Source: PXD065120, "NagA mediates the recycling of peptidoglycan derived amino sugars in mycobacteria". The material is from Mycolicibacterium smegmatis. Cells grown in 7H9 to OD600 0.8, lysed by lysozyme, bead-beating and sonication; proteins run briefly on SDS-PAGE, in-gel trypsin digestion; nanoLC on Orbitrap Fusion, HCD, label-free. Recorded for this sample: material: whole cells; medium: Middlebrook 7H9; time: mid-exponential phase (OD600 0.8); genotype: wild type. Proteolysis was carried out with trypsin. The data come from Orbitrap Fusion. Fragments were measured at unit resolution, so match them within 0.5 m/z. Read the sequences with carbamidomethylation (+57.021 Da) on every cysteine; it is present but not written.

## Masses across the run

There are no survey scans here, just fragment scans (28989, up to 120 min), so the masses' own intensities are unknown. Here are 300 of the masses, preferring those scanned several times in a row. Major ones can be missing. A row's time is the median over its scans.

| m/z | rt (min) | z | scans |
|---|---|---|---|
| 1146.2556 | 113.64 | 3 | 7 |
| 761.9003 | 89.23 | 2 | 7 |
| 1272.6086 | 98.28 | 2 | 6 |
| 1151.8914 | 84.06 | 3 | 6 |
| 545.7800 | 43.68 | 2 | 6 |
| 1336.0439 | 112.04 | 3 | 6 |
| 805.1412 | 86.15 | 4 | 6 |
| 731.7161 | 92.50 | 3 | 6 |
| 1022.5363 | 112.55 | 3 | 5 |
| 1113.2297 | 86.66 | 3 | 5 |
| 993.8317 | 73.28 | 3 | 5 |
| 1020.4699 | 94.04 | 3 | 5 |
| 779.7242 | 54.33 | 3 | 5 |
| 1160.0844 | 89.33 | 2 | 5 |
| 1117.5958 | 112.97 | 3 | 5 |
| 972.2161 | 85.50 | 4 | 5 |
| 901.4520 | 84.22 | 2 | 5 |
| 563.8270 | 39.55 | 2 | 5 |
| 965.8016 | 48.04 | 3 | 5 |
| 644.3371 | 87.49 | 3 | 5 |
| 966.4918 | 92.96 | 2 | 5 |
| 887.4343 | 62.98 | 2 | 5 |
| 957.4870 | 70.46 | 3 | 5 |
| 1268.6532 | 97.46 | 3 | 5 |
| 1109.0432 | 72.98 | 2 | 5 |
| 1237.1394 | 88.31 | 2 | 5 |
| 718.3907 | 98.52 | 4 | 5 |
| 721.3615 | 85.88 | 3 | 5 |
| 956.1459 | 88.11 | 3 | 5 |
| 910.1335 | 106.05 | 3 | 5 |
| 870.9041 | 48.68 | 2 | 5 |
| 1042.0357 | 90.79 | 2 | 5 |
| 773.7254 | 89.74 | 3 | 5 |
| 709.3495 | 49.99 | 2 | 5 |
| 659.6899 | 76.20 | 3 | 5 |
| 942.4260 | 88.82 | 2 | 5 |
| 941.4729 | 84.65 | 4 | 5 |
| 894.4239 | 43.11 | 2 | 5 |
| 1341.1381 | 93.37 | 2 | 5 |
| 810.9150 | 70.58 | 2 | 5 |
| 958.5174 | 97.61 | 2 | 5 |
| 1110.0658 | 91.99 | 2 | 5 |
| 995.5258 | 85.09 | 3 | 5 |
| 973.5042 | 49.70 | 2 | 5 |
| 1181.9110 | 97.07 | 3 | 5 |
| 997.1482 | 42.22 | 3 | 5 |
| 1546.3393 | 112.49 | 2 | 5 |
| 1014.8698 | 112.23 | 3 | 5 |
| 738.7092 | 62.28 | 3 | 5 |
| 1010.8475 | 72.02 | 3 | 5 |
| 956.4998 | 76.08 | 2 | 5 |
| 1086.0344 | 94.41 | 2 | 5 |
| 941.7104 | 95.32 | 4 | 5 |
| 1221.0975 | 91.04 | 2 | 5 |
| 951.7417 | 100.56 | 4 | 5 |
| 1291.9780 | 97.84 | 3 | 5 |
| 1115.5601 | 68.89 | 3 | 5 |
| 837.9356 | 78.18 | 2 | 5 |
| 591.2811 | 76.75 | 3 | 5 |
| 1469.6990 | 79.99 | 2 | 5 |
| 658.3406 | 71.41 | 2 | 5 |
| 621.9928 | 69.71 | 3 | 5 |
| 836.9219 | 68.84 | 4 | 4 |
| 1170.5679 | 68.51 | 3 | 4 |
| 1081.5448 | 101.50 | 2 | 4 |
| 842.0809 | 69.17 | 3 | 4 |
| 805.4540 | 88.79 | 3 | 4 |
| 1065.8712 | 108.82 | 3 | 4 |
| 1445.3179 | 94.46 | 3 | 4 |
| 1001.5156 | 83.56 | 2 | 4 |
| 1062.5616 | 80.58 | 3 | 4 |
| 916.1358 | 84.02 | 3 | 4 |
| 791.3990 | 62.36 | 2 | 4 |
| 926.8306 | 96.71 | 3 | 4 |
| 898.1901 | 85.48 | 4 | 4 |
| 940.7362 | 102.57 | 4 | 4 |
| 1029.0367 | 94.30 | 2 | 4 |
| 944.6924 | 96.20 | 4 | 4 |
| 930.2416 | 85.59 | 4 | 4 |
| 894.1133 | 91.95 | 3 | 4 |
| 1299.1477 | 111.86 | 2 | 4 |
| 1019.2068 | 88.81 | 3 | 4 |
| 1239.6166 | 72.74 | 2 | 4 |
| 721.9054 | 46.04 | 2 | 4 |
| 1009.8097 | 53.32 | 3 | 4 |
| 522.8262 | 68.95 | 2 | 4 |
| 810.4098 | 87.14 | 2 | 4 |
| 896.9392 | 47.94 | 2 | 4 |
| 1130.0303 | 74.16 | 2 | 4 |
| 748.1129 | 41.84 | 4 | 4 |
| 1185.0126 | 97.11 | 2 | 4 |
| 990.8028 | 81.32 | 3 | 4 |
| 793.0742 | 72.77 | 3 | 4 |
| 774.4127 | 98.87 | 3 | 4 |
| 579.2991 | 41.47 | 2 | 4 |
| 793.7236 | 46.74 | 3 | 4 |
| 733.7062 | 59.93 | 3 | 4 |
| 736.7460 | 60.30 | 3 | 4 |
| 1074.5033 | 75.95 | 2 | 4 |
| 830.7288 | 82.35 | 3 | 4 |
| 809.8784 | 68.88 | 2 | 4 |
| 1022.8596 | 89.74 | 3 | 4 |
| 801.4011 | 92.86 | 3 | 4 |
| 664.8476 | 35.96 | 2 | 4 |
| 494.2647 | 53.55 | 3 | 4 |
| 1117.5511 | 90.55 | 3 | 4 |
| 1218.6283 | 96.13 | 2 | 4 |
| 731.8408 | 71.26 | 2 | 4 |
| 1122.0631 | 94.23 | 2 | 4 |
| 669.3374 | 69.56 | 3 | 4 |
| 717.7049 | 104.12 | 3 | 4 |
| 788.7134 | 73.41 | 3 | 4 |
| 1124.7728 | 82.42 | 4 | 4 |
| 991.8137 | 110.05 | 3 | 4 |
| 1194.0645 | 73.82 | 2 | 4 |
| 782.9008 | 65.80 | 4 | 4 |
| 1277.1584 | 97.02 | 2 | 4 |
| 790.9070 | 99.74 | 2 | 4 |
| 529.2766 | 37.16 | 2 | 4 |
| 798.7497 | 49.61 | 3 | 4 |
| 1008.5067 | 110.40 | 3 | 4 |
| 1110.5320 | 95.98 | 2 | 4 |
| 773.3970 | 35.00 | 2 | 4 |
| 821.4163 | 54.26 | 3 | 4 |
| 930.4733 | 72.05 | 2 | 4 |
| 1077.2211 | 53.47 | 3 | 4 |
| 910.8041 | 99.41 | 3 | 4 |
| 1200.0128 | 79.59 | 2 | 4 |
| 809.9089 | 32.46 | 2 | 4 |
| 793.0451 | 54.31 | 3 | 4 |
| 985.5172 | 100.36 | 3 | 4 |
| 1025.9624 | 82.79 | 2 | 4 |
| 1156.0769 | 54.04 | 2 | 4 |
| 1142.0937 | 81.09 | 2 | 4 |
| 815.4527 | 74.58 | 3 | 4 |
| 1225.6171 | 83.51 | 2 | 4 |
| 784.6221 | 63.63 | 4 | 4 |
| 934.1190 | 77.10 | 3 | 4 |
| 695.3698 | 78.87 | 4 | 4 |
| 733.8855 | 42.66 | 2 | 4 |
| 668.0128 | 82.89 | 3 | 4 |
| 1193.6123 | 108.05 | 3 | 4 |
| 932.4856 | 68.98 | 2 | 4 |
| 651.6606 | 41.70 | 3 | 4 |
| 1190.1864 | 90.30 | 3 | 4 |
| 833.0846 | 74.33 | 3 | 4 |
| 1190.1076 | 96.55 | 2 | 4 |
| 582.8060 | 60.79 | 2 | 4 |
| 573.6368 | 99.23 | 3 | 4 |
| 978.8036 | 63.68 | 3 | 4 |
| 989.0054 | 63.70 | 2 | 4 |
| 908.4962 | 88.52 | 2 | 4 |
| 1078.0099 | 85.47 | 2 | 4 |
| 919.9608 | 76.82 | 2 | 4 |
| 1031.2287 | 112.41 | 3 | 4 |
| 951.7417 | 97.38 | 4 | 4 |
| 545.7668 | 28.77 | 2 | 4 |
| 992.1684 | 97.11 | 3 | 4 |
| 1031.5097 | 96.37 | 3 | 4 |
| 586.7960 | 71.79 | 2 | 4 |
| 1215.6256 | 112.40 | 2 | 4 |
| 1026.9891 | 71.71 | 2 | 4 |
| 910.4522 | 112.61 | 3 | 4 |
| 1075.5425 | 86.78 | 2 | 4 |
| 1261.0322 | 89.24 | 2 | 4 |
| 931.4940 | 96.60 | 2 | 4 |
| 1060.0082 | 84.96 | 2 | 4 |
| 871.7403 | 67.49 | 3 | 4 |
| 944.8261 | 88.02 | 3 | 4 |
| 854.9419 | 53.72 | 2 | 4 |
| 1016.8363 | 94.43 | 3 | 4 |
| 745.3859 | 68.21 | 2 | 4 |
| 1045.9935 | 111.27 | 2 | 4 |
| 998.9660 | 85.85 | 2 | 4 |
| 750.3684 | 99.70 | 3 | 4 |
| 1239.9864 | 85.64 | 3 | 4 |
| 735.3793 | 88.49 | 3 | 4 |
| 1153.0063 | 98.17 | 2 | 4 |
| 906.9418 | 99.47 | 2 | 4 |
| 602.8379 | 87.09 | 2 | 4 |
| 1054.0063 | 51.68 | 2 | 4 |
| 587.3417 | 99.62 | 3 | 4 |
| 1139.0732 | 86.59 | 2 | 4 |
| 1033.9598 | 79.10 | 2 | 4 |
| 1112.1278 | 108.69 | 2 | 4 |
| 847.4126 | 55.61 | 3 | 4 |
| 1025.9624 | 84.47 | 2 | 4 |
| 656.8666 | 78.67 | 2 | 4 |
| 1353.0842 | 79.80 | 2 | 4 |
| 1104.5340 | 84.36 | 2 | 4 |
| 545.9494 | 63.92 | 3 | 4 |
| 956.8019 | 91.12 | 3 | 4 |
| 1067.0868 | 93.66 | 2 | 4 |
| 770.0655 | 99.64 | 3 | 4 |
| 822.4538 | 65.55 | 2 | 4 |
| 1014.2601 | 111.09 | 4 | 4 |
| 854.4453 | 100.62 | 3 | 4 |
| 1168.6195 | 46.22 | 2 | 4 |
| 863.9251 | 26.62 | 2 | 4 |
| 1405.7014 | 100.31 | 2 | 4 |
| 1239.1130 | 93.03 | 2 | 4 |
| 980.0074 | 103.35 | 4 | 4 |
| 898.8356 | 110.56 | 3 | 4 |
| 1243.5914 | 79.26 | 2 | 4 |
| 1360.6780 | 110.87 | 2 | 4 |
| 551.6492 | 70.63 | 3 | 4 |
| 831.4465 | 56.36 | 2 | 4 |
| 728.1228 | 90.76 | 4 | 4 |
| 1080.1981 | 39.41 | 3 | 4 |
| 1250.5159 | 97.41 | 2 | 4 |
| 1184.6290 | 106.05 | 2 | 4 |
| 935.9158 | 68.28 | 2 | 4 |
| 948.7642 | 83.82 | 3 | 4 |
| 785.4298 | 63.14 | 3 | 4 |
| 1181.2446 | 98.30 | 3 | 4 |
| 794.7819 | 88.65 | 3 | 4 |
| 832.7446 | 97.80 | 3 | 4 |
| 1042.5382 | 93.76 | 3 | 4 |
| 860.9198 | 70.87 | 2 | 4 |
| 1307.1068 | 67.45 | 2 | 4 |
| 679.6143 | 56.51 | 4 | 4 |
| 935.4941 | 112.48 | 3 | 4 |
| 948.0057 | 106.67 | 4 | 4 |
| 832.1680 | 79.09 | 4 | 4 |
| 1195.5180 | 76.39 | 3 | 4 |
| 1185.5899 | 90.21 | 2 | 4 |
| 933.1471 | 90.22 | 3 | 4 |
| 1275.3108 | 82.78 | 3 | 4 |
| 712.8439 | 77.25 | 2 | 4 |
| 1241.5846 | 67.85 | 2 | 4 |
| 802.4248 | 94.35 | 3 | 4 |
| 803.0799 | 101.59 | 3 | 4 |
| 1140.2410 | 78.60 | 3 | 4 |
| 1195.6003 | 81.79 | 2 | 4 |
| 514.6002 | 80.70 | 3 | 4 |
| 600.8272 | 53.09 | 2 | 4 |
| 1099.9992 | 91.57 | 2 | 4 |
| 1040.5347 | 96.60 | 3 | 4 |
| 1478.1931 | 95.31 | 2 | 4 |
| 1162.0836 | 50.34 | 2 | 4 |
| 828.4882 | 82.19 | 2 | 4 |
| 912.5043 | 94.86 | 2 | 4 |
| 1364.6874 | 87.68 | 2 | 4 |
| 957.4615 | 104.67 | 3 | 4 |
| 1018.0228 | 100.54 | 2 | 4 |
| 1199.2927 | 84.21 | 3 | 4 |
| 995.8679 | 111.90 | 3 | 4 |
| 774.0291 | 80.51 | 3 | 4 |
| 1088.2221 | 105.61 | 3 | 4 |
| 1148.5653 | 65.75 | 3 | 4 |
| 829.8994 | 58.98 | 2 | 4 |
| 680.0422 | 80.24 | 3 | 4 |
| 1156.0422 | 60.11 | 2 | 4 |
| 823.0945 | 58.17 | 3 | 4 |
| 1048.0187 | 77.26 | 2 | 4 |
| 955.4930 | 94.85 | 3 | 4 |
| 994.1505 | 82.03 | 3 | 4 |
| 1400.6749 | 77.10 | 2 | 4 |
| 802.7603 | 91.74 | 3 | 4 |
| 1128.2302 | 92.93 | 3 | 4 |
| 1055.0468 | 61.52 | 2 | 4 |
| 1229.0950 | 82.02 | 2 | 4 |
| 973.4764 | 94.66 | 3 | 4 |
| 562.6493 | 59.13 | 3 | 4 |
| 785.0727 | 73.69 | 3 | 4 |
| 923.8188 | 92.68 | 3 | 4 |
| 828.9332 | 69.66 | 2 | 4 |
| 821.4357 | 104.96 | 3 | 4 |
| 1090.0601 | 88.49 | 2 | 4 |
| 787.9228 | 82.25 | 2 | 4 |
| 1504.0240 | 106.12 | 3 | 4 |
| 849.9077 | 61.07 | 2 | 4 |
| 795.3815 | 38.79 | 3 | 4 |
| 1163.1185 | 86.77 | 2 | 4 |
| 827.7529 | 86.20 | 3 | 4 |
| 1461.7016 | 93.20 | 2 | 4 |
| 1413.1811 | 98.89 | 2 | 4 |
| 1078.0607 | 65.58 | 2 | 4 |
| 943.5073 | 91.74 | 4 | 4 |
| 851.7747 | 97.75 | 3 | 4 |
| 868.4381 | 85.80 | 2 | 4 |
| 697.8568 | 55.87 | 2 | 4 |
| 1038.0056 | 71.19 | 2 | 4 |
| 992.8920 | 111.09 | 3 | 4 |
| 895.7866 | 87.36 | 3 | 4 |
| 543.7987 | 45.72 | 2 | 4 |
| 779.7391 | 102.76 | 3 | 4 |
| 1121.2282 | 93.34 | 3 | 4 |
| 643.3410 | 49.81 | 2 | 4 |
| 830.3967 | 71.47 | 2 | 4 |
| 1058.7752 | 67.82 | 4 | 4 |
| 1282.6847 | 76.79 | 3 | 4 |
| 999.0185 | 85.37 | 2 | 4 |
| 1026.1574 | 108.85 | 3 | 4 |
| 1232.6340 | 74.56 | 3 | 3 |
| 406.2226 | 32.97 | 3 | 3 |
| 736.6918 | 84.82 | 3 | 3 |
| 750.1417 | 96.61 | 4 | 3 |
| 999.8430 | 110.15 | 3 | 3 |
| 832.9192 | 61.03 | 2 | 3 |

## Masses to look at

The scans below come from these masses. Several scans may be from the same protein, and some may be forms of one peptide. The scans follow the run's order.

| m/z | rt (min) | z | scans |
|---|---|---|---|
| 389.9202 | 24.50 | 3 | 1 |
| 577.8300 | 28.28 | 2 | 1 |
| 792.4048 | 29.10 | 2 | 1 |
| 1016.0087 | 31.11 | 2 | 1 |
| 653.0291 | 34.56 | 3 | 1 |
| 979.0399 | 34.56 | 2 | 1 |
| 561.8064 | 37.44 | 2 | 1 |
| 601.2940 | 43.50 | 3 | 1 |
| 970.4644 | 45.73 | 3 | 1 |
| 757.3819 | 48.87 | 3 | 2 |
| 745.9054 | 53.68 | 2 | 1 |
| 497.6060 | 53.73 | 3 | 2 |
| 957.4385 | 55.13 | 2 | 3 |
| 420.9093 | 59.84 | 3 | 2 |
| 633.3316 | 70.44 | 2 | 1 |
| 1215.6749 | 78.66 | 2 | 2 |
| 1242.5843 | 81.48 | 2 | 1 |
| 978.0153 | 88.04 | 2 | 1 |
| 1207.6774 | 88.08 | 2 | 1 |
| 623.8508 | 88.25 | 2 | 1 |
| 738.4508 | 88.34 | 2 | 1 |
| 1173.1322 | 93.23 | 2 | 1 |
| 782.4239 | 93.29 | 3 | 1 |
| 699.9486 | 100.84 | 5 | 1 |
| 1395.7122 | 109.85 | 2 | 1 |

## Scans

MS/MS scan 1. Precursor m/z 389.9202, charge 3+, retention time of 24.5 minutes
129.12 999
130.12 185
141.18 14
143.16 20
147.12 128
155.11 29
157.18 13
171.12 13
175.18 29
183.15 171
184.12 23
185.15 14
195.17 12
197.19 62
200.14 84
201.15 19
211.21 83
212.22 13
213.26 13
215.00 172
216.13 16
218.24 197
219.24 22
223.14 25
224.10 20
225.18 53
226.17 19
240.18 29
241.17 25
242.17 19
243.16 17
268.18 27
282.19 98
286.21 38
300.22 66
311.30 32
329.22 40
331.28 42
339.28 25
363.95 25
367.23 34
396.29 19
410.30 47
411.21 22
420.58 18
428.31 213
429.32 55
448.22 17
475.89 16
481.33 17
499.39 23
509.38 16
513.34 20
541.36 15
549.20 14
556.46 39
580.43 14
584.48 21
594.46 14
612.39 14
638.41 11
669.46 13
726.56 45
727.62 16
Plausible peptides:
1. AKELGLKPIAK (confidence 0.99)
From: Acyl-CoA dehydrogenase (MSMEG_5199, A0R2Q7)
Interpreted peaks:
- y1-H2O+, 129.12
- y1+, 147.12
- b2-NH3+, 183.15
- b2+, 200.14
- y4++, 215.00
- y2+, 218.24
- b3-H2O+, 311.30
- b3+, 329.22
- y3+, 331.28
- y7++, 363.95
- y4+, 428.31
- y4+ isotope, 429.32
- b5+, 499.39
- y5+, 556.46
- y7+, 726.56
- y7+ isotope, 727.62

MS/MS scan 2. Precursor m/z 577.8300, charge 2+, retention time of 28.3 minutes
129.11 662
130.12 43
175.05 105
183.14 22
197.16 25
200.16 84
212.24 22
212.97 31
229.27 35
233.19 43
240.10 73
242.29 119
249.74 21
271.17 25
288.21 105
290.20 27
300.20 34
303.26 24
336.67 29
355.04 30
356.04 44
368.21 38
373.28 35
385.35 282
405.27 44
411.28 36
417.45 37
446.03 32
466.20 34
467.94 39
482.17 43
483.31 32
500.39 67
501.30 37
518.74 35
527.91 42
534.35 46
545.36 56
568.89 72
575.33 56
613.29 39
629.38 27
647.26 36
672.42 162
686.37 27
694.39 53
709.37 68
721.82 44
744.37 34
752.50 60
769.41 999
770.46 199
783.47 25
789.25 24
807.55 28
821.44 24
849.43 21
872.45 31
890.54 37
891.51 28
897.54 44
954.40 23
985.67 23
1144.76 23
Plausible peptides:
1. GSLKPPSAELR (confidence 0.99)
From: Oxidoreductase alpha (Molybdopterin) subunit (MSMEI_4549, I7FQI9)
Interpreted peaks:
- y1+, 175.05
- b3-H2O+, 240.10
- b5++, 242.29
- y2-NH3+, 271.17
- y2+, 288.21
- y6++, 336.67
- b4-H2O+, 368.21
- y7++, 385.35
- b5-NH3+, 466.20
- b5+, 483.31
- y5+, 575.33
- y6+, 672.42
- y7+, 769.41
- y7+ isotope, 770.46
- b9-H2O+, 849.43
- y8+, 897.54

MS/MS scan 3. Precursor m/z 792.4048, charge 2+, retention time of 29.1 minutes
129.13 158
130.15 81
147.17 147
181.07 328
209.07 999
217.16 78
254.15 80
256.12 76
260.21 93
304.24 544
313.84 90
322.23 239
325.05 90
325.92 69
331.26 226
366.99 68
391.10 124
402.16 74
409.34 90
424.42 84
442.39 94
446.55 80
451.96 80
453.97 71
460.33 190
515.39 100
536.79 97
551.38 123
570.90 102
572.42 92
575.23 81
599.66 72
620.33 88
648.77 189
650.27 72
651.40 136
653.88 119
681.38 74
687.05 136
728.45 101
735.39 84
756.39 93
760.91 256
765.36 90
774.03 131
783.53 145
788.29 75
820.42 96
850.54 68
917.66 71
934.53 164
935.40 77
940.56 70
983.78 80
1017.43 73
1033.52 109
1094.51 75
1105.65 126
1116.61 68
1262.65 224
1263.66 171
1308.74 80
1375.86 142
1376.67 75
Plausible peptides:
1. HAISAAVNGSTDEALK (confidence 0.99)
From: Glucosidase (MSMEG_0502, A0QPS6)
Interpreted peaks:
- y1-H2O+, 129.13
- y1+, 147.17
- a2+, 181.07
- b2+, 209.07
- y2+, 260.21
- b3-H2O+, 304.24
- b3+, 322.23
- y3+, 331.26
- b4+, 409.34
- y4-H2O+, 442.39
- y4+, 460.33
- b6+, 551.38
- y5+, 575.23
- b7+, 650.27
- precursor-H2O++, 783.53
- y8+, 820.42
- y9+, 934.53
- y9+ isotope, 935.40
- y10+, 1033.52
- y13+, 1262.65
- y13+ isotope, 1263.66
- y14+, 1375.86
- y14+ isotope, 1376.67

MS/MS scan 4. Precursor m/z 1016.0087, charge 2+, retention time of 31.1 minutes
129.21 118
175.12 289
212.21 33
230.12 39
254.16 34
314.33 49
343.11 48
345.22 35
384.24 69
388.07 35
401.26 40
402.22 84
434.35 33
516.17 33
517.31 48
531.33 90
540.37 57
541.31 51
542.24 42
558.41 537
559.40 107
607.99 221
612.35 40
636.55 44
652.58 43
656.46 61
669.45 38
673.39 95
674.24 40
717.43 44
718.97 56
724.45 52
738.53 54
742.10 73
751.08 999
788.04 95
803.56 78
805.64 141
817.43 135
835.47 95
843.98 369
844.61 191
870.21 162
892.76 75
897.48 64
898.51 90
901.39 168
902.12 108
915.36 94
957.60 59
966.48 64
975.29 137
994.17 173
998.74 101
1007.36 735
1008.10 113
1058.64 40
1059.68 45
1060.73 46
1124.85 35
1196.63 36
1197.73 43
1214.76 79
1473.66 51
Plausible peptides:
1. TKDADGNDTVVLEDGGIRR (confidence 0.90)
From: Acyl-CoA dehydrogenase (MSMEG_5199, A0R2Q7)
Interpreted peaks:
- y1+, 175.12
- b2-H2O+, 212.21
- b2+, 230.12
- b3+, 345.22
- b5+, 531.33
- y5-H2O+, 540.37
- y5+, 558.41
- y5+ isotope, 559.40
- y11++, 607.99
- y6+, 673.39
- y6+ isotope, 674.24
- y14++, 751.08
- b8+, 817.43
- y16++, 843.98
- y8-H2O+, 897.48
- y8-NH3+, 898.51
- b9-NH3+, 901.39
- y8+, 915.36
- precursor-H2O++, 1007.36
- y11-H2O+, 1196.63
- y11-NH3+, 1197.73
- y11+, 1214.76
- b14+, 1473.66

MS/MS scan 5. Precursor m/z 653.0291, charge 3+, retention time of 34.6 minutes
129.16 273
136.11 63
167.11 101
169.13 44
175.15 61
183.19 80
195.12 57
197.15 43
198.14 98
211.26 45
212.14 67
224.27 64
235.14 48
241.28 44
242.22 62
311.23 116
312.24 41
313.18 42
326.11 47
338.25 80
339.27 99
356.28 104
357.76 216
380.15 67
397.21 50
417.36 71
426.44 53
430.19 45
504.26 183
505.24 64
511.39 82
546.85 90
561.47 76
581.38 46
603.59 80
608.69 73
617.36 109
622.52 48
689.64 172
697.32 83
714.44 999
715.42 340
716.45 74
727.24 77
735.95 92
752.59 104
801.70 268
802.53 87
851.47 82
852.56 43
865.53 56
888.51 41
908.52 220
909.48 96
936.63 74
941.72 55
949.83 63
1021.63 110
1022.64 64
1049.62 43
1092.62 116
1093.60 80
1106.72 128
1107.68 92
Plausible peptides:
1. KLNPNGGAIALGHPLGGSGAR (confidence 0.99)
From: Acyl-CoA dehydrogenase (MSMEG_5199, A0R2Q7)
Interpreted peaks:
- y1+, 175.15
- b2+, 242.22
- b3-H2O+, 338.25
- b3-NH3+, 339.27
- b3+, 356.28
- y8++, 357.76
- y6+, 504.26
- y6+ isotope, 505.24
- y11++, 511.39
- y12++, 546.85
- y13++, 603.59
- y7+, 617.36
- b13++, 622.52
- y8-NH3+, 697.32
- y8+, 714.44
- y8+ isotope, 715.42
- b8+, 752.59
- y18++, 801.70
- y9+, 851.47
- y9+ isotope, 852.56
- b9+, 865.53
- y10+, 908.52
- y10+ isotope, 909.48
- b10+, 936.63
- y11+, 1021.63
- y11+ isotope, 1022.64
- b11+, 1049.62
- y12+, 1092.62
- y12+ isotope, 1093.60
- b12+, 1106.72
- b12+ isotope, 1107.68

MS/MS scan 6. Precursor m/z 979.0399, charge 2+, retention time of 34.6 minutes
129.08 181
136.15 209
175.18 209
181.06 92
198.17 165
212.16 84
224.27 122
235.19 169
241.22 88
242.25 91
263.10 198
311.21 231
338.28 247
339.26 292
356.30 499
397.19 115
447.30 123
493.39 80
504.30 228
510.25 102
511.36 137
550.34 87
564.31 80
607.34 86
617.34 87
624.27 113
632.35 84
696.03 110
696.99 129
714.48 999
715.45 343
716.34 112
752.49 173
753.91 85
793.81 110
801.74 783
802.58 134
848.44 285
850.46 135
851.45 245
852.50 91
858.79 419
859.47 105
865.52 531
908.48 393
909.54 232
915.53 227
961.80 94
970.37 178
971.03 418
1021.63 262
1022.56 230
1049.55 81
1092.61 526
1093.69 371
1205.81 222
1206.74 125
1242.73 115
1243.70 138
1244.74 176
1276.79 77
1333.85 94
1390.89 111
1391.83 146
The same neutral mass as scan 5, at another charge and at about the same time. Shared peaks include that scan's y7+, y8+, y9+, y10+, y11+, y11++, y12+ and y18++.
Plausible peptides:
1. KLNPNGGAIALGHPLGGSGAR (confidence 0.99)
From: Acyl-CoA dehydrogenase (MSMEG_5199, A0R2Q7)
Interpreted peaks:
- y1+, 175.18
- b2-H2O+, 224.27
- b2+, 242.25
- b3-H2O+, 338.28
- b3-NH3+, 339.26
- b3+, 356.30
- y5+, 447.30
- y6+, 504.30
- y11++, 511.36
- b5-NH3+, 550.34
- b6-NH3+, 607.34
- y7+, 617.34
- b6+, 624.27
- y16++, 696.03
- y8+, 714.48
- y8+ isotope, 715.45
- b8+, 752.49
- y18++, 801.74
- b9-NH3+, 848.44
- y9+, 851.45
- y9+ isotope, 852.50
- y19++, 858.79
- b9+, 865.52
- y10+, 908.48
- y10+ isotope, 909.54
- precursor-H2O++, 970.37
- y11+, 1021.63
- b11+, 1049.55
- y12+, 1092.61
- y12+ isotope, 1093.69
- y13+, 1205.81
- y13+ isotope, 1206.74
- b13+, 1243.70
- y14+, 1276.79
- y15+, 1333.85
- y16+, 1390.89

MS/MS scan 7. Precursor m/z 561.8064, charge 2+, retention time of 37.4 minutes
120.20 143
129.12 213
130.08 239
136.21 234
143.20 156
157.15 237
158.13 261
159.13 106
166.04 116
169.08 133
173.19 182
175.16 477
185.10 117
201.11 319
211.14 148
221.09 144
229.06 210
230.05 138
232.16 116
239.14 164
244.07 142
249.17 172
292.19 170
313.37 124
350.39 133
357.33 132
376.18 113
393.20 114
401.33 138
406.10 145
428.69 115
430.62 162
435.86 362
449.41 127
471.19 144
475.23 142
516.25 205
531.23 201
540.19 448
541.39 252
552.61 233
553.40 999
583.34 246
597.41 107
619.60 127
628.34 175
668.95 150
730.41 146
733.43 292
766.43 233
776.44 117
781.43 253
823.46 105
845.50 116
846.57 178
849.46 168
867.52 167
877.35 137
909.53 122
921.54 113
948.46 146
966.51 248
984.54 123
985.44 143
Plausible peptides:
1. RVTPEFFAR (confidence 0.99)
From: Oxidoreductase alpha (Molybdopterin) subunit (MSMEI_4549, I7FQI9)
Interpreted peaks:
- Imm-F, 120.20
- a1+, 129.12
- y1-H2O+, 157.15
- y1-NH3+, 158.13
- y1+, 175.16
- b2-NH3+, 239.14
- b3+, 357.33
- y3-NH3+, 376.18
- y3+, 393.20
- y4+, 540.19
- b5+, 583.34
- b6+, 730.41
- y6+, 766.43
- y7-H2O+ or a7+, 849.46
- y7+, 867.52
- b8+, 948.46
- y8+, 966.51

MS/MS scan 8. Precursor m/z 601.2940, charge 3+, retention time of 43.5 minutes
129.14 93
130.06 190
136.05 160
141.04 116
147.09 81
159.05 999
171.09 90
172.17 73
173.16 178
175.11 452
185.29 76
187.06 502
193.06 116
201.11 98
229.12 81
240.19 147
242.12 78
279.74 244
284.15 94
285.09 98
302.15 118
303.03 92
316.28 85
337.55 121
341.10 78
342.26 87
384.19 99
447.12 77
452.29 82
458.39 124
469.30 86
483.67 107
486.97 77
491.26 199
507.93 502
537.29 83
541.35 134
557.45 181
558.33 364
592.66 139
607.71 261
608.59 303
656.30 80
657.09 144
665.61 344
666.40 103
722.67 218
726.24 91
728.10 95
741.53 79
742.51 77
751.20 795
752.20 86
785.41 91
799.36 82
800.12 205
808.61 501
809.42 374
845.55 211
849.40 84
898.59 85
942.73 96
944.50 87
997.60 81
Compared with scan 4, this peptide measures about 229.14 Da lighter. Recurring here: scan 4's y1+, y5+, y11++ and y14++. Moved by the same mass: scan 4's b5+ to 302.15 (b3+ here).
Plausible peptides:
1. DADGNDTVVLEDGGIRR (confidence 0.99)
From: Acyl-CoA dehydrogenase (MSMEG_5199, A0R2Q7)
Interpreted peaks:
- a2+, 159.05
- y1+, 175.11
- b2+, 187.06
- y5++, 279.74
- b3-H2O+, 284.15
- b3+, 302.15
- b4-H2O+, 341.10
- y8++, 458.39
- y9++, 507.93
- y5-NH3+, 541.35
- y10++, 557.45
- y5+, 558.33
- y11++, 607.71
- y12++, 665.61
- y13++, 722.67
- y14++, 751.20
- y7-NH3+, 785.41
- y15++, 808.61

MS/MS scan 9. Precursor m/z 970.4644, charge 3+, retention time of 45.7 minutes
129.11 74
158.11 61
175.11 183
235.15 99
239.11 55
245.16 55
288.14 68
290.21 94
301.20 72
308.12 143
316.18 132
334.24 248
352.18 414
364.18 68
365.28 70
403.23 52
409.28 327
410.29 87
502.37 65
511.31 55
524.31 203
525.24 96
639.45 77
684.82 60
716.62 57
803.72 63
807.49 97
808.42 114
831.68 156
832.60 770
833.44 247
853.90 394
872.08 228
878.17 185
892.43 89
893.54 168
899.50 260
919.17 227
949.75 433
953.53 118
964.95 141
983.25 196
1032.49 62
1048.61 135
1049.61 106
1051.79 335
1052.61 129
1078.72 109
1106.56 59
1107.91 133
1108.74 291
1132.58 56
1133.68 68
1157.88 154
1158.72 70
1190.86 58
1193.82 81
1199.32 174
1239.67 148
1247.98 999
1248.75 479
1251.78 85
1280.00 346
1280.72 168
Plausible peptides:
1. LTHPM[Oxidation]VLHEGDTHYRPIAWDDAYR (confidence 0.90)
From: Oxidoreductase alpha (Molybdopterin) subunit (MSMEI_4549, I7FQI9)
Interpreted peaks:
- y1-NH3+, 158.11
- y1+, 175.11
- b3-H2O+, 334.24
- b3+, 352.18
- y3+, 409.28
- y3+ isotope, 410.29
- y4+, 524.31
- y5+, 639.45
- y6-H2O+, 807.49
- b7+, 808.42
- y13++, 832.60
- y21+++, 853.90
- y22+++, 899.50
- y16++, 983.25
- y17++, 1051.79
- y9+, 1106.56
- y18++, 1107.91
- y19++, 1157.88
- b20++, 1193.82
- y21++, 1280.00

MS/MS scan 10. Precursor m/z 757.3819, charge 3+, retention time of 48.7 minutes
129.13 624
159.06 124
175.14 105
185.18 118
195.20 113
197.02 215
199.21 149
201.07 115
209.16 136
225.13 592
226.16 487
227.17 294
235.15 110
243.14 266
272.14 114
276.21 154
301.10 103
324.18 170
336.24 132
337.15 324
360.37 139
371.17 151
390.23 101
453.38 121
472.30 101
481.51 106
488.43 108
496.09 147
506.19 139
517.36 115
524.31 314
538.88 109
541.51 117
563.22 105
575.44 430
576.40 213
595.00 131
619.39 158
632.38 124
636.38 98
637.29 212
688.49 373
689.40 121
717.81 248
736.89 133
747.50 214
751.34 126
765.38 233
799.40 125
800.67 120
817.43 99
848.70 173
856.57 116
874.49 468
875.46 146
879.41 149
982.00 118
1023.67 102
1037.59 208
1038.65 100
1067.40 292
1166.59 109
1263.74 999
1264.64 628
Plausible peptides:
1. HSVAELQNKPEYWLSQQGR (confidence 0.99)
From: Oxidoreductase alpha (Molybdopterin) subunit (MSMEI_4549, I7FQI9)
Interpreted peaks:
- Imm-W, 159.06
- y1+, 175.14
- b2+, 225.13
- b3+, 324.18
- y3+, 360.37
- y4+, 488.43
- b5-H2O+, 506.19
- b5+, 524.31
- y5+, 575.44
- y5+ isotope, 576.40
- b6-H2O+, 619.39
- y10++, 632.38
- b6+, 637.29
- y6+, 688.49
- y6+ isotope, 689.40
- b7-H2O+, 747.50
- b7+, 765.38
- y13++, 817.43
- b14++, 848.70
- y7+, 874.49
- y7+ isotope, 875.46
- b8+, 879.41
- y17++, 1023.67
- y8+, 1037.59
- y8+ isotope, 1038.65
- y18++, 1067.40
- y9+, 1166.59
- y10+, 1263.74
- y10+ isotope, 1264.64

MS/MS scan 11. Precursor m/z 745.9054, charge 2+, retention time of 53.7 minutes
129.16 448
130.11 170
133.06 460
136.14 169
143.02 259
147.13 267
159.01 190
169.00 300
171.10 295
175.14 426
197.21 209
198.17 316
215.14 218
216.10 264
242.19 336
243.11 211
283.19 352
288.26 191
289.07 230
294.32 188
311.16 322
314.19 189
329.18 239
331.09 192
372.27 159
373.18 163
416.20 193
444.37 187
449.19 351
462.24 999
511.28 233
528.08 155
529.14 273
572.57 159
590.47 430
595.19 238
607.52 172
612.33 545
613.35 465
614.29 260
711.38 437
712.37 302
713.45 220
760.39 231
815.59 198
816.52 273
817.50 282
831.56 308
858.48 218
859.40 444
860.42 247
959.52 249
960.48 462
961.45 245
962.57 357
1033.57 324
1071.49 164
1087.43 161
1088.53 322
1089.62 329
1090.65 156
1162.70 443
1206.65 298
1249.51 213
Plausible peptides:
1. GGTIEAMAGIKPAFK (confidence 0.99)
From: Acyl-CoA dehydrogenase (MSMEG_5199, A0R2Q7)
Interpreted peaks:
- y1-H2O+, 129.16
- y1+, 147.13
- b3-H2O+, 198.17
- b3+, 216.10
- y2+, 294.32
- b4-H2O+, 311.16
- b4+, 329.18
- y8++, 416.20
- y4-H2O+, 444.37
- y4+, 462.24
- b6-H2O+, 511.28
- y5+, 590.47
- y7+ or a9+, 760.39
- y8+, 831.56
- y9+, 962.57
- y10+, 1033.57
- y11+, 1162.70

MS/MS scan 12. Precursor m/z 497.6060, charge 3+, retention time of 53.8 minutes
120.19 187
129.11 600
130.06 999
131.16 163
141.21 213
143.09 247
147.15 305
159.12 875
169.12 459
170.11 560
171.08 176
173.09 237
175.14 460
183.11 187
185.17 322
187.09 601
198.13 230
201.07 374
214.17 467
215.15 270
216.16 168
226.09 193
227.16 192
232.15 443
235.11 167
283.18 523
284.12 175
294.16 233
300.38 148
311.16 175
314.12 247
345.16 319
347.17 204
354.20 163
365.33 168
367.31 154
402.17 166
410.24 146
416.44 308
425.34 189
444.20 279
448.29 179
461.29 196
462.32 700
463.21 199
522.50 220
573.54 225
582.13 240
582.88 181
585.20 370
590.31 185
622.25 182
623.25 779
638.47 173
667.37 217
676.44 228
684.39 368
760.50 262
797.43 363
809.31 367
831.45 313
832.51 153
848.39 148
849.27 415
The same neutral mass as scan 11, at another charge and at about the same time. Shared peaks include that scan's y1+, y2+, y4+, y5+, y8+ and y8++.
Plausible peptides:
1. GGTIEAMAGIKPAFK (confidence 0.99)
From: Acyl-CoA dehydrogenase (MSMEG_5199, A0R2Q7)
Interpreted peaks:
- Imm-F, 120.19
- y1-H2O+, 129.11
- y1+, 147.15
- b3-H2O+, 198.13
- y2+, 294.16
- b4-H2O+, 311.16
- y3-H2O+, 347.17
- y3+, 365.33
- y8++, 416.44
- y4-H2O+, 444.20
- y4+, 462.32
- y4+ isotope, 463.21
- y11++, 582.13
- y5+, 590.31
- y12++, 638.47
- y7+, 760.50
- y8+, 831.45
- y8+ isotope, 832.51

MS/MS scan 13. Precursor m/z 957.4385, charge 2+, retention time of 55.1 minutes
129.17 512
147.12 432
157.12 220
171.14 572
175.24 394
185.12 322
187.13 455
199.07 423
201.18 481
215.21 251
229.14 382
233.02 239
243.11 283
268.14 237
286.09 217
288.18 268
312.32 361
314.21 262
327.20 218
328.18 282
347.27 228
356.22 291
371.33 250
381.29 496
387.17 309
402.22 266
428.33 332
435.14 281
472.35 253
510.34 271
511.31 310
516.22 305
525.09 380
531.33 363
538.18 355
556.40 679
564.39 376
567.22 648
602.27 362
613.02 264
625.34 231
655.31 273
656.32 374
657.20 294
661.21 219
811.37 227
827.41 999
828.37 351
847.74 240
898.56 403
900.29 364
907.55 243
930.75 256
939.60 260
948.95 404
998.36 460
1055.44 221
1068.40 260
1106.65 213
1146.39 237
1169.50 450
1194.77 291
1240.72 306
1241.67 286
Plausible peptides:
1. TPMGSSLANGGNPYGESFK (confidence 0.99)
From: Acyl-CoA dehydrogenase (MSMEG_5199, A0R2Q7)
Interpreted peaks:
- y1-H2O+, 129.17
- y1+, 147.12
- a2+, 171.14
- b2+, 199.07
- y3+, 381.29
- b4+, 387.17
- y4+, 510.34
- y5+, 567.22
- b7-H2O+, 656.32
- y7+, 827.41
- y7+ isotope, 828.37
- y9+, 998.36
- y10+, 1055.44
- y11+, 1169.50
- y12+, 1240.72
- y12+ isotope, 1241.67

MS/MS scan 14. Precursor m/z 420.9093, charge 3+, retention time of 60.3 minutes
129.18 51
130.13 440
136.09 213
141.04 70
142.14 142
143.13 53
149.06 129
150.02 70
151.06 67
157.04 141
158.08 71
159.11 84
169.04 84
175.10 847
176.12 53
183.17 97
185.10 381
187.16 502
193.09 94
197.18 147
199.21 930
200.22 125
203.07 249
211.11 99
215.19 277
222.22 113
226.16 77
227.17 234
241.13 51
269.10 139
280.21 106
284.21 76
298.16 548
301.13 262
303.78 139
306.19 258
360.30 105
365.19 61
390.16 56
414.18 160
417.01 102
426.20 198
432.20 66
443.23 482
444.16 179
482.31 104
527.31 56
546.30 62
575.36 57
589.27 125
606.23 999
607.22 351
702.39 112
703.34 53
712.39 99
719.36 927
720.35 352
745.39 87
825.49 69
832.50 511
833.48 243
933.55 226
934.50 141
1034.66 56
Plausible peptides:
1. ILTTLLYHMR (confidence 0.99)
From: Acyl-CoA dehydrogenase (MSMEG_5199, A0R2Q7)
Interpreted peaks:
- Imm-Y, 136.09
- y1-H2O+, 157.04
- y1+, 175.10
- a2+, 199.21
- y3++, 222.22
- b2+, 227.17
- y4++, 303.78
- y2+, 306.19
- y5++, 360.30
- y6++, 417.01
- y3-NH3+, 426.20
- y3+, 443.23
- y3+ isotope, 444.16
- y4-NH3+, 589.27
- y4+, 606.23
- y4+ isotope, 607.22
- y5-NH3+, 702.39
- y5-NH3+ isotope, 703.34
- y5+, 719.36
- y5+ isotope, 720.35
- y6+, 832.50
- y6+ isotope, 833.48
- y7+, 933.55
- y7+ isotope, 934.50
- y8+, 1034.66

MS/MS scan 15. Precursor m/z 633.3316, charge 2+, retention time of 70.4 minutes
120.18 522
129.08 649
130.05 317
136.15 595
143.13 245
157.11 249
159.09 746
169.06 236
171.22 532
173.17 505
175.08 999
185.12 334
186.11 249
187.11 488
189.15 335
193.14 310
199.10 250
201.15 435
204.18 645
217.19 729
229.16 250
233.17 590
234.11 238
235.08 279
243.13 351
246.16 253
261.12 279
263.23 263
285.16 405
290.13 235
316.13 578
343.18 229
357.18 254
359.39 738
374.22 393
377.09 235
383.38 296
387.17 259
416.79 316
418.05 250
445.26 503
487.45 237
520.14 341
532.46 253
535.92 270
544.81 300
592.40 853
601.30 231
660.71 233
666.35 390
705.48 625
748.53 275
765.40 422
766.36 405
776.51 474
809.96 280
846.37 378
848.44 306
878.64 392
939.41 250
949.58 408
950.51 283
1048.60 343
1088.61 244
Plausible peptides:
1. IGGDM[Oxidation]ALFAGLGK (confidence 0.99)
From: Oxidoreductase alpha (Molybdopterin) subunit (MSMEI_4549, I7FQI9)
Interpreted peaks:
- Imm-F, 120.18
- a2+, 143.13
- b2+, 171.22
- y2+, 204.18
- b4+, 343.18
- y4-NH3+, 357.18
- y4+, 374.22
- y5+, 445.26
- y6+, 592.40
- y7+, 705.48
- y8+, 776.51
- b10+, 949.58
- b10+ isotope, 950.51

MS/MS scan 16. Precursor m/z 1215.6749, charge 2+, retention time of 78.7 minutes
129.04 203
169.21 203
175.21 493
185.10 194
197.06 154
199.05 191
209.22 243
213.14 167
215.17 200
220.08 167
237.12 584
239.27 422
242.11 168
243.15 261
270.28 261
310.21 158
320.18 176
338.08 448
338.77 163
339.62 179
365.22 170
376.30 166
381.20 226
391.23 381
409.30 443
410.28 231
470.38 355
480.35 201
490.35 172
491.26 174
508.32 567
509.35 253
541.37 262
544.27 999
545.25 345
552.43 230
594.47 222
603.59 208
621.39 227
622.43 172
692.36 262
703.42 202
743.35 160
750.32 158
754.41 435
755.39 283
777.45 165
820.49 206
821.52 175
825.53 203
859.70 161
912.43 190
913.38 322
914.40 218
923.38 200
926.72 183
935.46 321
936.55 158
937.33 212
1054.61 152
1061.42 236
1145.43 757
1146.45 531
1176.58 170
Plausible peptides:
1. VHTAVLAGADPVIM[Oxidation]LTAPIPATQK (confidence 0.99)
From: Acyl-CoA dehydrogenase (MSMEG_5199, A0R2Q7)
Interpreted peaks:
- y1-H2O+, 129.04
- a2+, 209.22
- b2+, 237.12
- a3+, 310.21
- b3-H2O+, 320.18
- b3+, 338.08
- y3+, 376.30
- a4+, 381.20
- b4-H2O+, 391.23
- b4+, 409.30
- a5+, 480.35
- b5+, 508.32
- b5+ isotope, 509.35
- y5+, 544.27
- y5+ isotope, 545.25
- b6+, 621.39
- b7+, 692.36
- y7+, 754.41
- b9+, 820.49
- y8+, 825.53
- b10+, 935.46
- b10+ isotope, 936.55

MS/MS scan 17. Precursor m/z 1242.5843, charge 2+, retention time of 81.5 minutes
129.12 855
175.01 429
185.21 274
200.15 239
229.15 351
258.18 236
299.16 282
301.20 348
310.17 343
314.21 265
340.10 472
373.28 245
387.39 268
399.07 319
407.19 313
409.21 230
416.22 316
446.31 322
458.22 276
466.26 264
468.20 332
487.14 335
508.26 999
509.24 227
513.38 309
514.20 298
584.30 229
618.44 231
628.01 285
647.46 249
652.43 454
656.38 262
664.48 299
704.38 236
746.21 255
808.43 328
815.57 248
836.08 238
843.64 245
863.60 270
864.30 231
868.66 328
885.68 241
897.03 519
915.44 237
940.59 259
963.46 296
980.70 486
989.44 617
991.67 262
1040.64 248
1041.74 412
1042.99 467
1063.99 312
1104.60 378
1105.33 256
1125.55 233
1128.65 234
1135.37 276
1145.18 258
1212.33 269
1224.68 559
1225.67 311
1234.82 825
Plausible peptides:
1. YDKTPNQGVGAEMIAEQWGFSR (confidence 0.90)
From: Acyl-CoA dehydrogenase (MSMEG_5199, A0R2Q7)
Interpreted peaks:
- y1+, 175.01
- b3+, 407.19
- y3+, 409.21
- y4+, 466.26
- b4+, 508.26
- b4+ isotope, 509.24
- y5+, 652.43
- y17++, 940.59
- y8-NH3+, 963.46
- y8+, 980.70
- y18++, 989.44
- y10+, 1224.68
- y10+ isotope, 1225.67

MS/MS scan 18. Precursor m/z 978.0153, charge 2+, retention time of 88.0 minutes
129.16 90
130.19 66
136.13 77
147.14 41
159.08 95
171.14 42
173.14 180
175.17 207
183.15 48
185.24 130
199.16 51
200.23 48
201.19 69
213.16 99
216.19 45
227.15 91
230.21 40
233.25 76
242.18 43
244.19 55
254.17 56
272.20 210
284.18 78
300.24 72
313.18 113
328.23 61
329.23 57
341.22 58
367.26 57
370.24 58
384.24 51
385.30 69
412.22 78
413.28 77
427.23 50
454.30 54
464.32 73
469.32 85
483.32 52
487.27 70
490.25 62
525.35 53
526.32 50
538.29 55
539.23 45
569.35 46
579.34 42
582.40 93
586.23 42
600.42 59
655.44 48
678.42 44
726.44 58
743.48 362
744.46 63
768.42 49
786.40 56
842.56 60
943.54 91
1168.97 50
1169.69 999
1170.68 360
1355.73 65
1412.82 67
Plausible peptides:
1. TAVLSAGWPETVPGVTVDR (confidence 0.99)
From: Acyl-CoA dehydrogenase (MSMEG_5199, A0R2Q7)
Interpreted peaks:
- Imm-W, 159.08
- b2+, 173.14
- y1+, 175.17
- a3+, 244.19
- b3-H2O+, 254.17
- b3+, 272.20
- b4-H2O+, 367.26
- b4+, 385.30
- b5-H2O+, 454.30
- y4+, 490.25
- b6-H2O+, 525.35
- b7-H2O+, 582.40
- b7+, 600.42
- y12++, 678.42
- y7-NH3+, 726.44
- y7+, 743.48
- y7+ isotope, 744.46
- b8-H2O+, 768.42
- b8+, 786.40
- y8+, 842.56
- y9+, 943.54
- y11+, 1169.69
- y11+ isotope, 1170.68
- y12+, 1355.73
- y13+, 1412.82

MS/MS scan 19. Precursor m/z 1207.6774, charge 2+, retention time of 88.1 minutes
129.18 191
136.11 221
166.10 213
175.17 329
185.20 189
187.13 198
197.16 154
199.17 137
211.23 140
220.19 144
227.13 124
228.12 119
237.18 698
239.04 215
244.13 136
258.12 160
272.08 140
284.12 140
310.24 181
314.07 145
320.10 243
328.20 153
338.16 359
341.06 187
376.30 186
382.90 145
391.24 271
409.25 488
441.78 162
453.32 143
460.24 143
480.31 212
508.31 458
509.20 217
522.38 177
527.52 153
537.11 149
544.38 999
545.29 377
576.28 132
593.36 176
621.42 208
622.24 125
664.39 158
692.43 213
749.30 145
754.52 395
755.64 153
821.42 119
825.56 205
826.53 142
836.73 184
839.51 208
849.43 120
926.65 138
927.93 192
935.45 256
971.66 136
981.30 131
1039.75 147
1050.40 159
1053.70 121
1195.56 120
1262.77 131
Relative to scan 16, the neutral mass is about 15.99 Da lighter. Recurring here: scan 16's b5+, b6+, b7+, b10+, y3+, y5+, y7+ and y8+.
Plausible peptides:
1. VHTAVLAGADPVIMLTAPIPATQK (confidence 0.99)
From: Acyl-CoA dehydrogenase (MSMEG_5199, A0R2Q7)
Interpreted peaks:
- y1-H2O+, 129.18
- b2+, 237.18
- a3+, 310.24
- b3+, 338.16
- y3+, 376.30
- b4-H2O+, 391.24
- b4+, 409.25
- a5+, 480.31
- b5+, 508.31
- y5+, 544.38
- y5+ isotope, 545.29
- a6+, 593.36
- b6+, 621.42
- a7+, 664.39
- b7+, 692.43
- y7+, 754.52
- y7+ isotope, 755.64
- y8+, 825.56
- y9+, 926.65
- b10+, 935.45

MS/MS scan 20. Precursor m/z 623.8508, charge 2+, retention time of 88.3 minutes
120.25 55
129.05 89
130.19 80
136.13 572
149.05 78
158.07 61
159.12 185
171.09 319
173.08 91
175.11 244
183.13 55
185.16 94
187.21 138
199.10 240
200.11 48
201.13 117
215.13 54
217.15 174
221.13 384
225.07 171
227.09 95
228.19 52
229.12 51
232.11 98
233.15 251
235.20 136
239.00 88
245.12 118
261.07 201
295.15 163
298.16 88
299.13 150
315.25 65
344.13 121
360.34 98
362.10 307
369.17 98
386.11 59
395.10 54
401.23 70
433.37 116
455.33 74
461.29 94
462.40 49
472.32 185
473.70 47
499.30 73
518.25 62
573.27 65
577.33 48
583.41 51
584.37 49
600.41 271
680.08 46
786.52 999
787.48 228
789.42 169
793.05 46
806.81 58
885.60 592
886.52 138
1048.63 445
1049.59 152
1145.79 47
Plausible peptides:
1. TPYVWQALIR (confidence 0.99)
From: Glucosidase (MSMEG_0502, A0QPS6)
Interpreted peaks:
- Imm-Y, 136.13
- y1-NH3+, 158.07
- Imm-W, 159.12
- a2+, 171.09
- y1+, 175.11
- b2+, 199.10
- b3-H2O+, 344.13
- b3+, 362.10
- y3+, 401.23
- y4-NH3+, 455.33
- b4+, 461.29
- y4+, 472.32
- y9++, 573.27
- y5-NH3+, 583.41
- y5+, 600.41
- y6+, 786.52
- y6+ isotope, 787.48
- y7+, 885.60
- y7+ isotope, 886.52
- y8+, 1048.63
- y8+ isotope, 1049.59
- y9+, 1145.79

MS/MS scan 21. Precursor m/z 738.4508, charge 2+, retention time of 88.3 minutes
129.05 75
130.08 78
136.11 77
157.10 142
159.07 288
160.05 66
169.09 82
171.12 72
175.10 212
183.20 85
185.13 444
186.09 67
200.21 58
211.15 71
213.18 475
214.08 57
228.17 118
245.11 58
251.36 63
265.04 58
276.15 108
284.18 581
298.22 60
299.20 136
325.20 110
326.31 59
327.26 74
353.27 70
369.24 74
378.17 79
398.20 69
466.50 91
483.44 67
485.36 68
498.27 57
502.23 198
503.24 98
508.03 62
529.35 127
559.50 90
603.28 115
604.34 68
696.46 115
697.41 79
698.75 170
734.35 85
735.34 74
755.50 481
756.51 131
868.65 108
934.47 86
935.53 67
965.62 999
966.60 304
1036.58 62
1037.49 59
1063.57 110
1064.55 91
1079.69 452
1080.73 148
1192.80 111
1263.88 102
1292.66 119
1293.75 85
Plausible peptides:
1. VIAINPLPEAGLIR (confidence 0.99)
From: Oxidoreductase alpha (Molybdopterin) subunit (MSMEI_4549, I7FQI9)
Interpreted peaks:
- y1-H2O+, 157.10
- y1+, 175.10
- a2+, 185.13
- b2+, 213.18
- b3+, 284.18
- y7++, 378.17
- y5+, 529.35
- y7+, 755.50
- y7+ isotope, 756.51
- y8+, 868.65
- y9+, 965.62
- y9+ isotope, 966.60
- y10+, 1079.69
- y10+ isotope, 1080.73
- y11+, 1192.80
- y12+, 1263.88

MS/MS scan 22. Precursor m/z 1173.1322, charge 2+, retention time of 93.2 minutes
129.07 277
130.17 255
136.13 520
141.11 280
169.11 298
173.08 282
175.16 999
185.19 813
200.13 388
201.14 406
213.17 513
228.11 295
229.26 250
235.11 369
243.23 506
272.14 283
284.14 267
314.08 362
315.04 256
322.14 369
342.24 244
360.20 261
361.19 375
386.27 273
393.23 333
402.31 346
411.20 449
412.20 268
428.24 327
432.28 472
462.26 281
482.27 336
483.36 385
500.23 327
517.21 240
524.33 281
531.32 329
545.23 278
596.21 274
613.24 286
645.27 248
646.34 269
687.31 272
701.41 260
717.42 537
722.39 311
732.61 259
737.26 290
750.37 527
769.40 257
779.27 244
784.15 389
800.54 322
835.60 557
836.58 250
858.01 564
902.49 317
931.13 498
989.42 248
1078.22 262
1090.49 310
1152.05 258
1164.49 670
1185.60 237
Plausible peptides:
1. NGALSGIHPAELSAQVLNGLVER (confidence 0.90)
From: Acyl-CoA dehydrogenase (MSMEG_5199, A0R2Q7)
Interpreted peaks:
- y1+, 175.16
- b3+, 243.23
- y3-NH3+, 386.27
- b6-H2O+, 482.27
- b6+, 500.23
- b11++, 524.33
- b7-NH3+, 596.21
- b7+, 613.24
- y6+, 687.31
- b8+, 750.37
- y7+, 800.54
- precursor-H2O++, 1164.49
- y11+, 1185.60

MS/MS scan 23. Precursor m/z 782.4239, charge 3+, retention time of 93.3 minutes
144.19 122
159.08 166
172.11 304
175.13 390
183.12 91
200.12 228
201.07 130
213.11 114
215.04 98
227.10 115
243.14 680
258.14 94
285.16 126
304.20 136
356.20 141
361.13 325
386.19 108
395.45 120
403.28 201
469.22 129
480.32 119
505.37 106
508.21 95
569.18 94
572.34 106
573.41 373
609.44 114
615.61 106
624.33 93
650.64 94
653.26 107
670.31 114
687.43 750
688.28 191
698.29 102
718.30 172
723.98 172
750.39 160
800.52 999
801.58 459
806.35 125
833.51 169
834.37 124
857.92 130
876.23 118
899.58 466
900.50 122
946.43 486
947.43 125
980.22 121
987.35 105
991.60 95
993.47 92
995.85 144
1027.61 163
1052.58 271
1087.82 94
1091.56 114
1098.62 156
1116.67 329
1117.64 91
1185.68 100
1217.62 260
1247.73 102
Same neutral mass as scan 22, in a different charge state and at about the same time. Recurring here: that scan's b3+, b8+, y1+, y6+, y7+ and y11+.
Plausible peptides:
1. NGALSGIHPAELSAQVLNGLVER (confidence 0.99)
From: Acyl-CoA dehydrogenase (MSMEG_5199, A0R2Q7)
Interpreted peaks:
- a2+, 144.19
- b2+, 172.11
- y1+, 175.13
- b3+, 243.14
- y2+, 304.20
- b4+, 356.20
- y3-NH3+, 386.19
- y3+, 403.28
- y5+, 573.41
- b13++, 624.33
- y6+, 687.43
- y6+ isotope, 688.28
- b15++, 723.98
- b8+, 750.39
- y7+, 800.52
- y7+ isotope, 801.58
- y8+, 899.58
- y19++, 995.85
- y9+, 1027.61
- y20++, 1052.58
- y21++, 1087.82
- y10+, 1098.62
- y11+, 1185.68
- b13+, 1247.73

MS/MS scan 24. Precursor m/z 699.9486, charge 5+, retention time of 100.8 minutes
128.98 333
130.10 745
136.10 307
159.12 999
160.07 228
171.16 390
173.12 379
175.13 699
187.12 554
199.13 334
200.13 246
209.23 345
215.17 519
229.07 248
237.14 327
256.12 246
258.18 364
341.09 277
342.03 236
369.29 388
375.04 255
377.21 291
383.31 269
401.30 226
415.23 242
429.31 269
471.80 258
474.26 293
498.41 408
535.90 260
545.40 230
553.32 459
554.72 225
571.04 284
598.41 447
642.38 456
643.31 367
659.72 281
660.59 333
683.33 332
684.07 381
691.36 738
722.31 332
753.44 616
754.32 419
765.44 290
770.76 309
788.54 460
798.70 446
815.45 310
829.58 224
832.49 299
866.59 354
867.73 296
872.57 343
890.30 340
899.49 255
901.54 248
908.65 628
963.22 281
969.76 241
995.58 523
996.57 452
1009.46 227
Plausible peptides:
1. VSATDWLGGDTDDARPGWTLADTVELAEHIKR (confidence 0.99)
From: NADH/flavin oxidoreductase (MSMEI_6314, I7FN55)
Interpreted peaks:
- Imm-W, 159.12
- y1+, 175.13
- b2+, 187.12
- b3+, 258.18
- y6++, 377.21
- b5+, 474.26
- y8++, 498.41
- y4+, 553.32
- y6+, 753.44
- y21+++ or y14++, 798.70
- b16++, 829.58
- y22+++, 832.49
- y7+, 866.59
- y25+++, 908.65
- y8+, 995.58

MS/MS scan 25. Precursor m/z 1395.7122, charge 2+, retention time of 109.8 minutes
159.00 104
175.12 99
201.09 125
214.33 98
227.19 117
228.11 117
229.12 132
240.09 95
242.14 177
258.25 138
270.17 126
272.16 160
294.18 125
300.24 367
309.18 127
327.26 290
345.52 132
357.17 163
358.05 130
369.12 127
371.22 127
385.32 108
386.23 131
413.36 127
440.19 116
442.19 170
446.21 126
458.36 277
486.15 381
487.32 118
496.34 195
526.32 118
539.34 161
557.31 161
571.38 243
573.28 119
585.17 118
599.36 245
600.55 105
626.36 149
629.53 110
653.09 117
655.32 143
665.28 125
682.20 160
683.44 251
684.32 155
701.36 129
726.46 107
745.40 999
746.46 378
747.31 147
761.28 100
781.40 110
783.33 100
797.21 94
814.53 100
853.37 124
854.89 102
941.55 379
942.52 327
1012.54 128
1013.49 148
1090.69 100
Plausible peptides:
1. SGLSLDQIGAFEVNEAFAPVPMAWLK (confidence 0.90)
From: Acyl-CoA dehydrogenase (MSMEG_5199, A0R2Q7)
Interpreted peaks:
- Imm-W, 159.00
- b3-H2O+, 240.09
- b3+, 258.25
- b4-H2O+, 327.26
- b5-H2O+, 440.19
- y3+, 446.21
- b5+, 458.36
- b6+, 573.28
- b7-H2O+, 683.44
- b7+, 701.36
- y6+, 745.40
- y6+ isotope, 746.46
- b8+, 814.53
- y8+, 941.55
- y9+, 1012.54

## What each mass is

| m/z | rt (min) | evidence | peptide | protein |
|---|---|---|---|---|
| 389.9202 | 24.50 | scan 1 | AKELGLKPIAK | Acyl-CoA dehydrogenase (A0R2Q7) |
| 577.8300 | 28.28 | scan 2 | GSLKPPSAELR | Oxidoreductase alpha (Molybdopterin) subunit (I7FQI9) |
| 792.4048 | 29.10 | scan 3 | HAISAAVNGSTDEALK | Glucosidase (A0QPS6) |
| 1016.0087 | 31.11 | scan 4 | TKDADGNDTVVLEDGGIRR | Acyl-CoA dehydrogenase (A0R2Q7) |
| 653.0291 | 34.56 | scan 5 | KLNPNGGAIALGHPLGGSGAR | Acyl-CoA dehydrogenase (A0R2Q7) |
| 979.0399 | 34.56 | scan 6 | KLNPNGGAIALGHPLGGSGAR | Acyl-CoA dehydrogenase (A0R2Q7) |
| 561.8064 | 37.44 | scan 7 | RVTPEFFAR | Oxidoreductase alpha (Molybdopterin) subunit (I7FQI9) |
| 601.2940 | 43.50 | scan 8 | DADGNDTVVLEDGGIRR | Acyl-CoA dehydrogenase (A0R2Q7) |
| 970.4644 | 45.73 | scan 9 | LTHPM[Oxidation]VLHEGDTHYRPIAWDDAYR | Oxidoreductase alpha (Molybdopterin) subunit (I7FQI9) |
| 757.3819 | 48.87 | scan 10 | HSVAELQNKPEYWLSQQGR | Oxidoreductase alpha (Molybdopterin) subunit (I7FQI9) |
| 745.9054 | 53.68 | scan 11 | GGTIEAMAGIKPAFK | Acyl-CoA dehydrogenase (A0R2Q7) |
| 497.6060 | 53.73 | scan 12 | GGTIEAMAGIKPAFK | Acyl-CoA dehydrogenase (A0R2Q7) |
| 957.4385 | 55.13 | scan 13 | TPMGSSLANGGNPYGESFK | Acyl-CoA dehydrogenase (A0R2Q7) |
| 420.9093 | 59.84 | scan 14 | ILTTLLYHMR | Acyl-CoA dehydrogenase (A0R2Q7) |
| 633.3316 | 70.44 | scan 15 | IGGDM[Oxidation]ALFAGLGK | Oxidoreductase alpha (Molybdopterin) subunit (I7FQI9) |
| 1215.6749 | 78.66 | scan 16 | VHTAVLAGADPVIM[Oxidation]LTAPIPATQK | Acyl-CoA dehydrogenase (A0R2Q7) |
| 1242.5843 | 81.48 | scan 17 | YDKTPNQGVGAEMIAEQWGFSR | Acyl-CoA dehydrogenase (A0R2Q7) |
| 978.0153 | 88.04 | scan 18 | TAVLSAGWPETVPGVTVDR | Acyl-CoA dehydrogenase (A0R2Q7) |
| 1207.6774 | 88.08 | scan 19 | VHTAVLAGADPVIMLTAPIPATQK | Acyl-CoA dehydrogenase (A0R2Q7) |
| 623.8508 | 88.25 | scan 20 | TPYVWQALIR | Glucosidase (A0QPS6) |
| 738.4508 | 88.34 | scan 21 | VIAINPLPEAGLIR | Oxidoreductase alpha (Molybdopterin) subunit (I7FQI9) |
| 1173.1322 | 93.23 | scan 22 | NGALSGIHPAELSAQVLNGLVER | Acyl-CoA dehydrogenase (A0R2Q7) |
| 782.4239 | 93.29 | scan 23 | NGALSGIHPAELSAQVLNGLVER | Acyl-CoA dehydrogenase (A0R2Q7) |
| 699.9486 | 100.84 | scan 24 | VSATDWLGGDTDDARPGWTLADTVELAEHIKR | NADH/flavin oxidoreductase (I7FN55) |
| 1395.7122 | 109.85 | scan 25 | SGLSLDQIGAFEVNEAFAPVPMAWLK | Acyl-CoA dehydrogenase (A0R2Q7) |

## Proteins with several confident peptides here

- Scans 1, 4, 5, 6, 8, 11, 12, 13, 14, 16, 17, 18, 19, 22, 23 and 25: 12 peptides of Acyl-CoA dehydrogenase (MSMEG_5199, A0R2Q7). These scans cover residues 18-40, 69-87, 122-140, 143-164, 196-229, 257-291, 296-321 and 329-359 of its 385 residues.
- Scans 2, 7, 9, 10, 15 and 21: 6 peptides of Oxidoreductase alpha (Molybdopterin) subunit (MSMEI_4549, I7FQI9). These scans cover residues 101-152, 260-273, 299-311 and 554-564 of its 774 residues.
- Scans 3 and 20: 2 peptides of Glucosidase (MSMEG_0502, A0QPS6). These scans cover residues 13-22 and 404-419 of its 458 residues.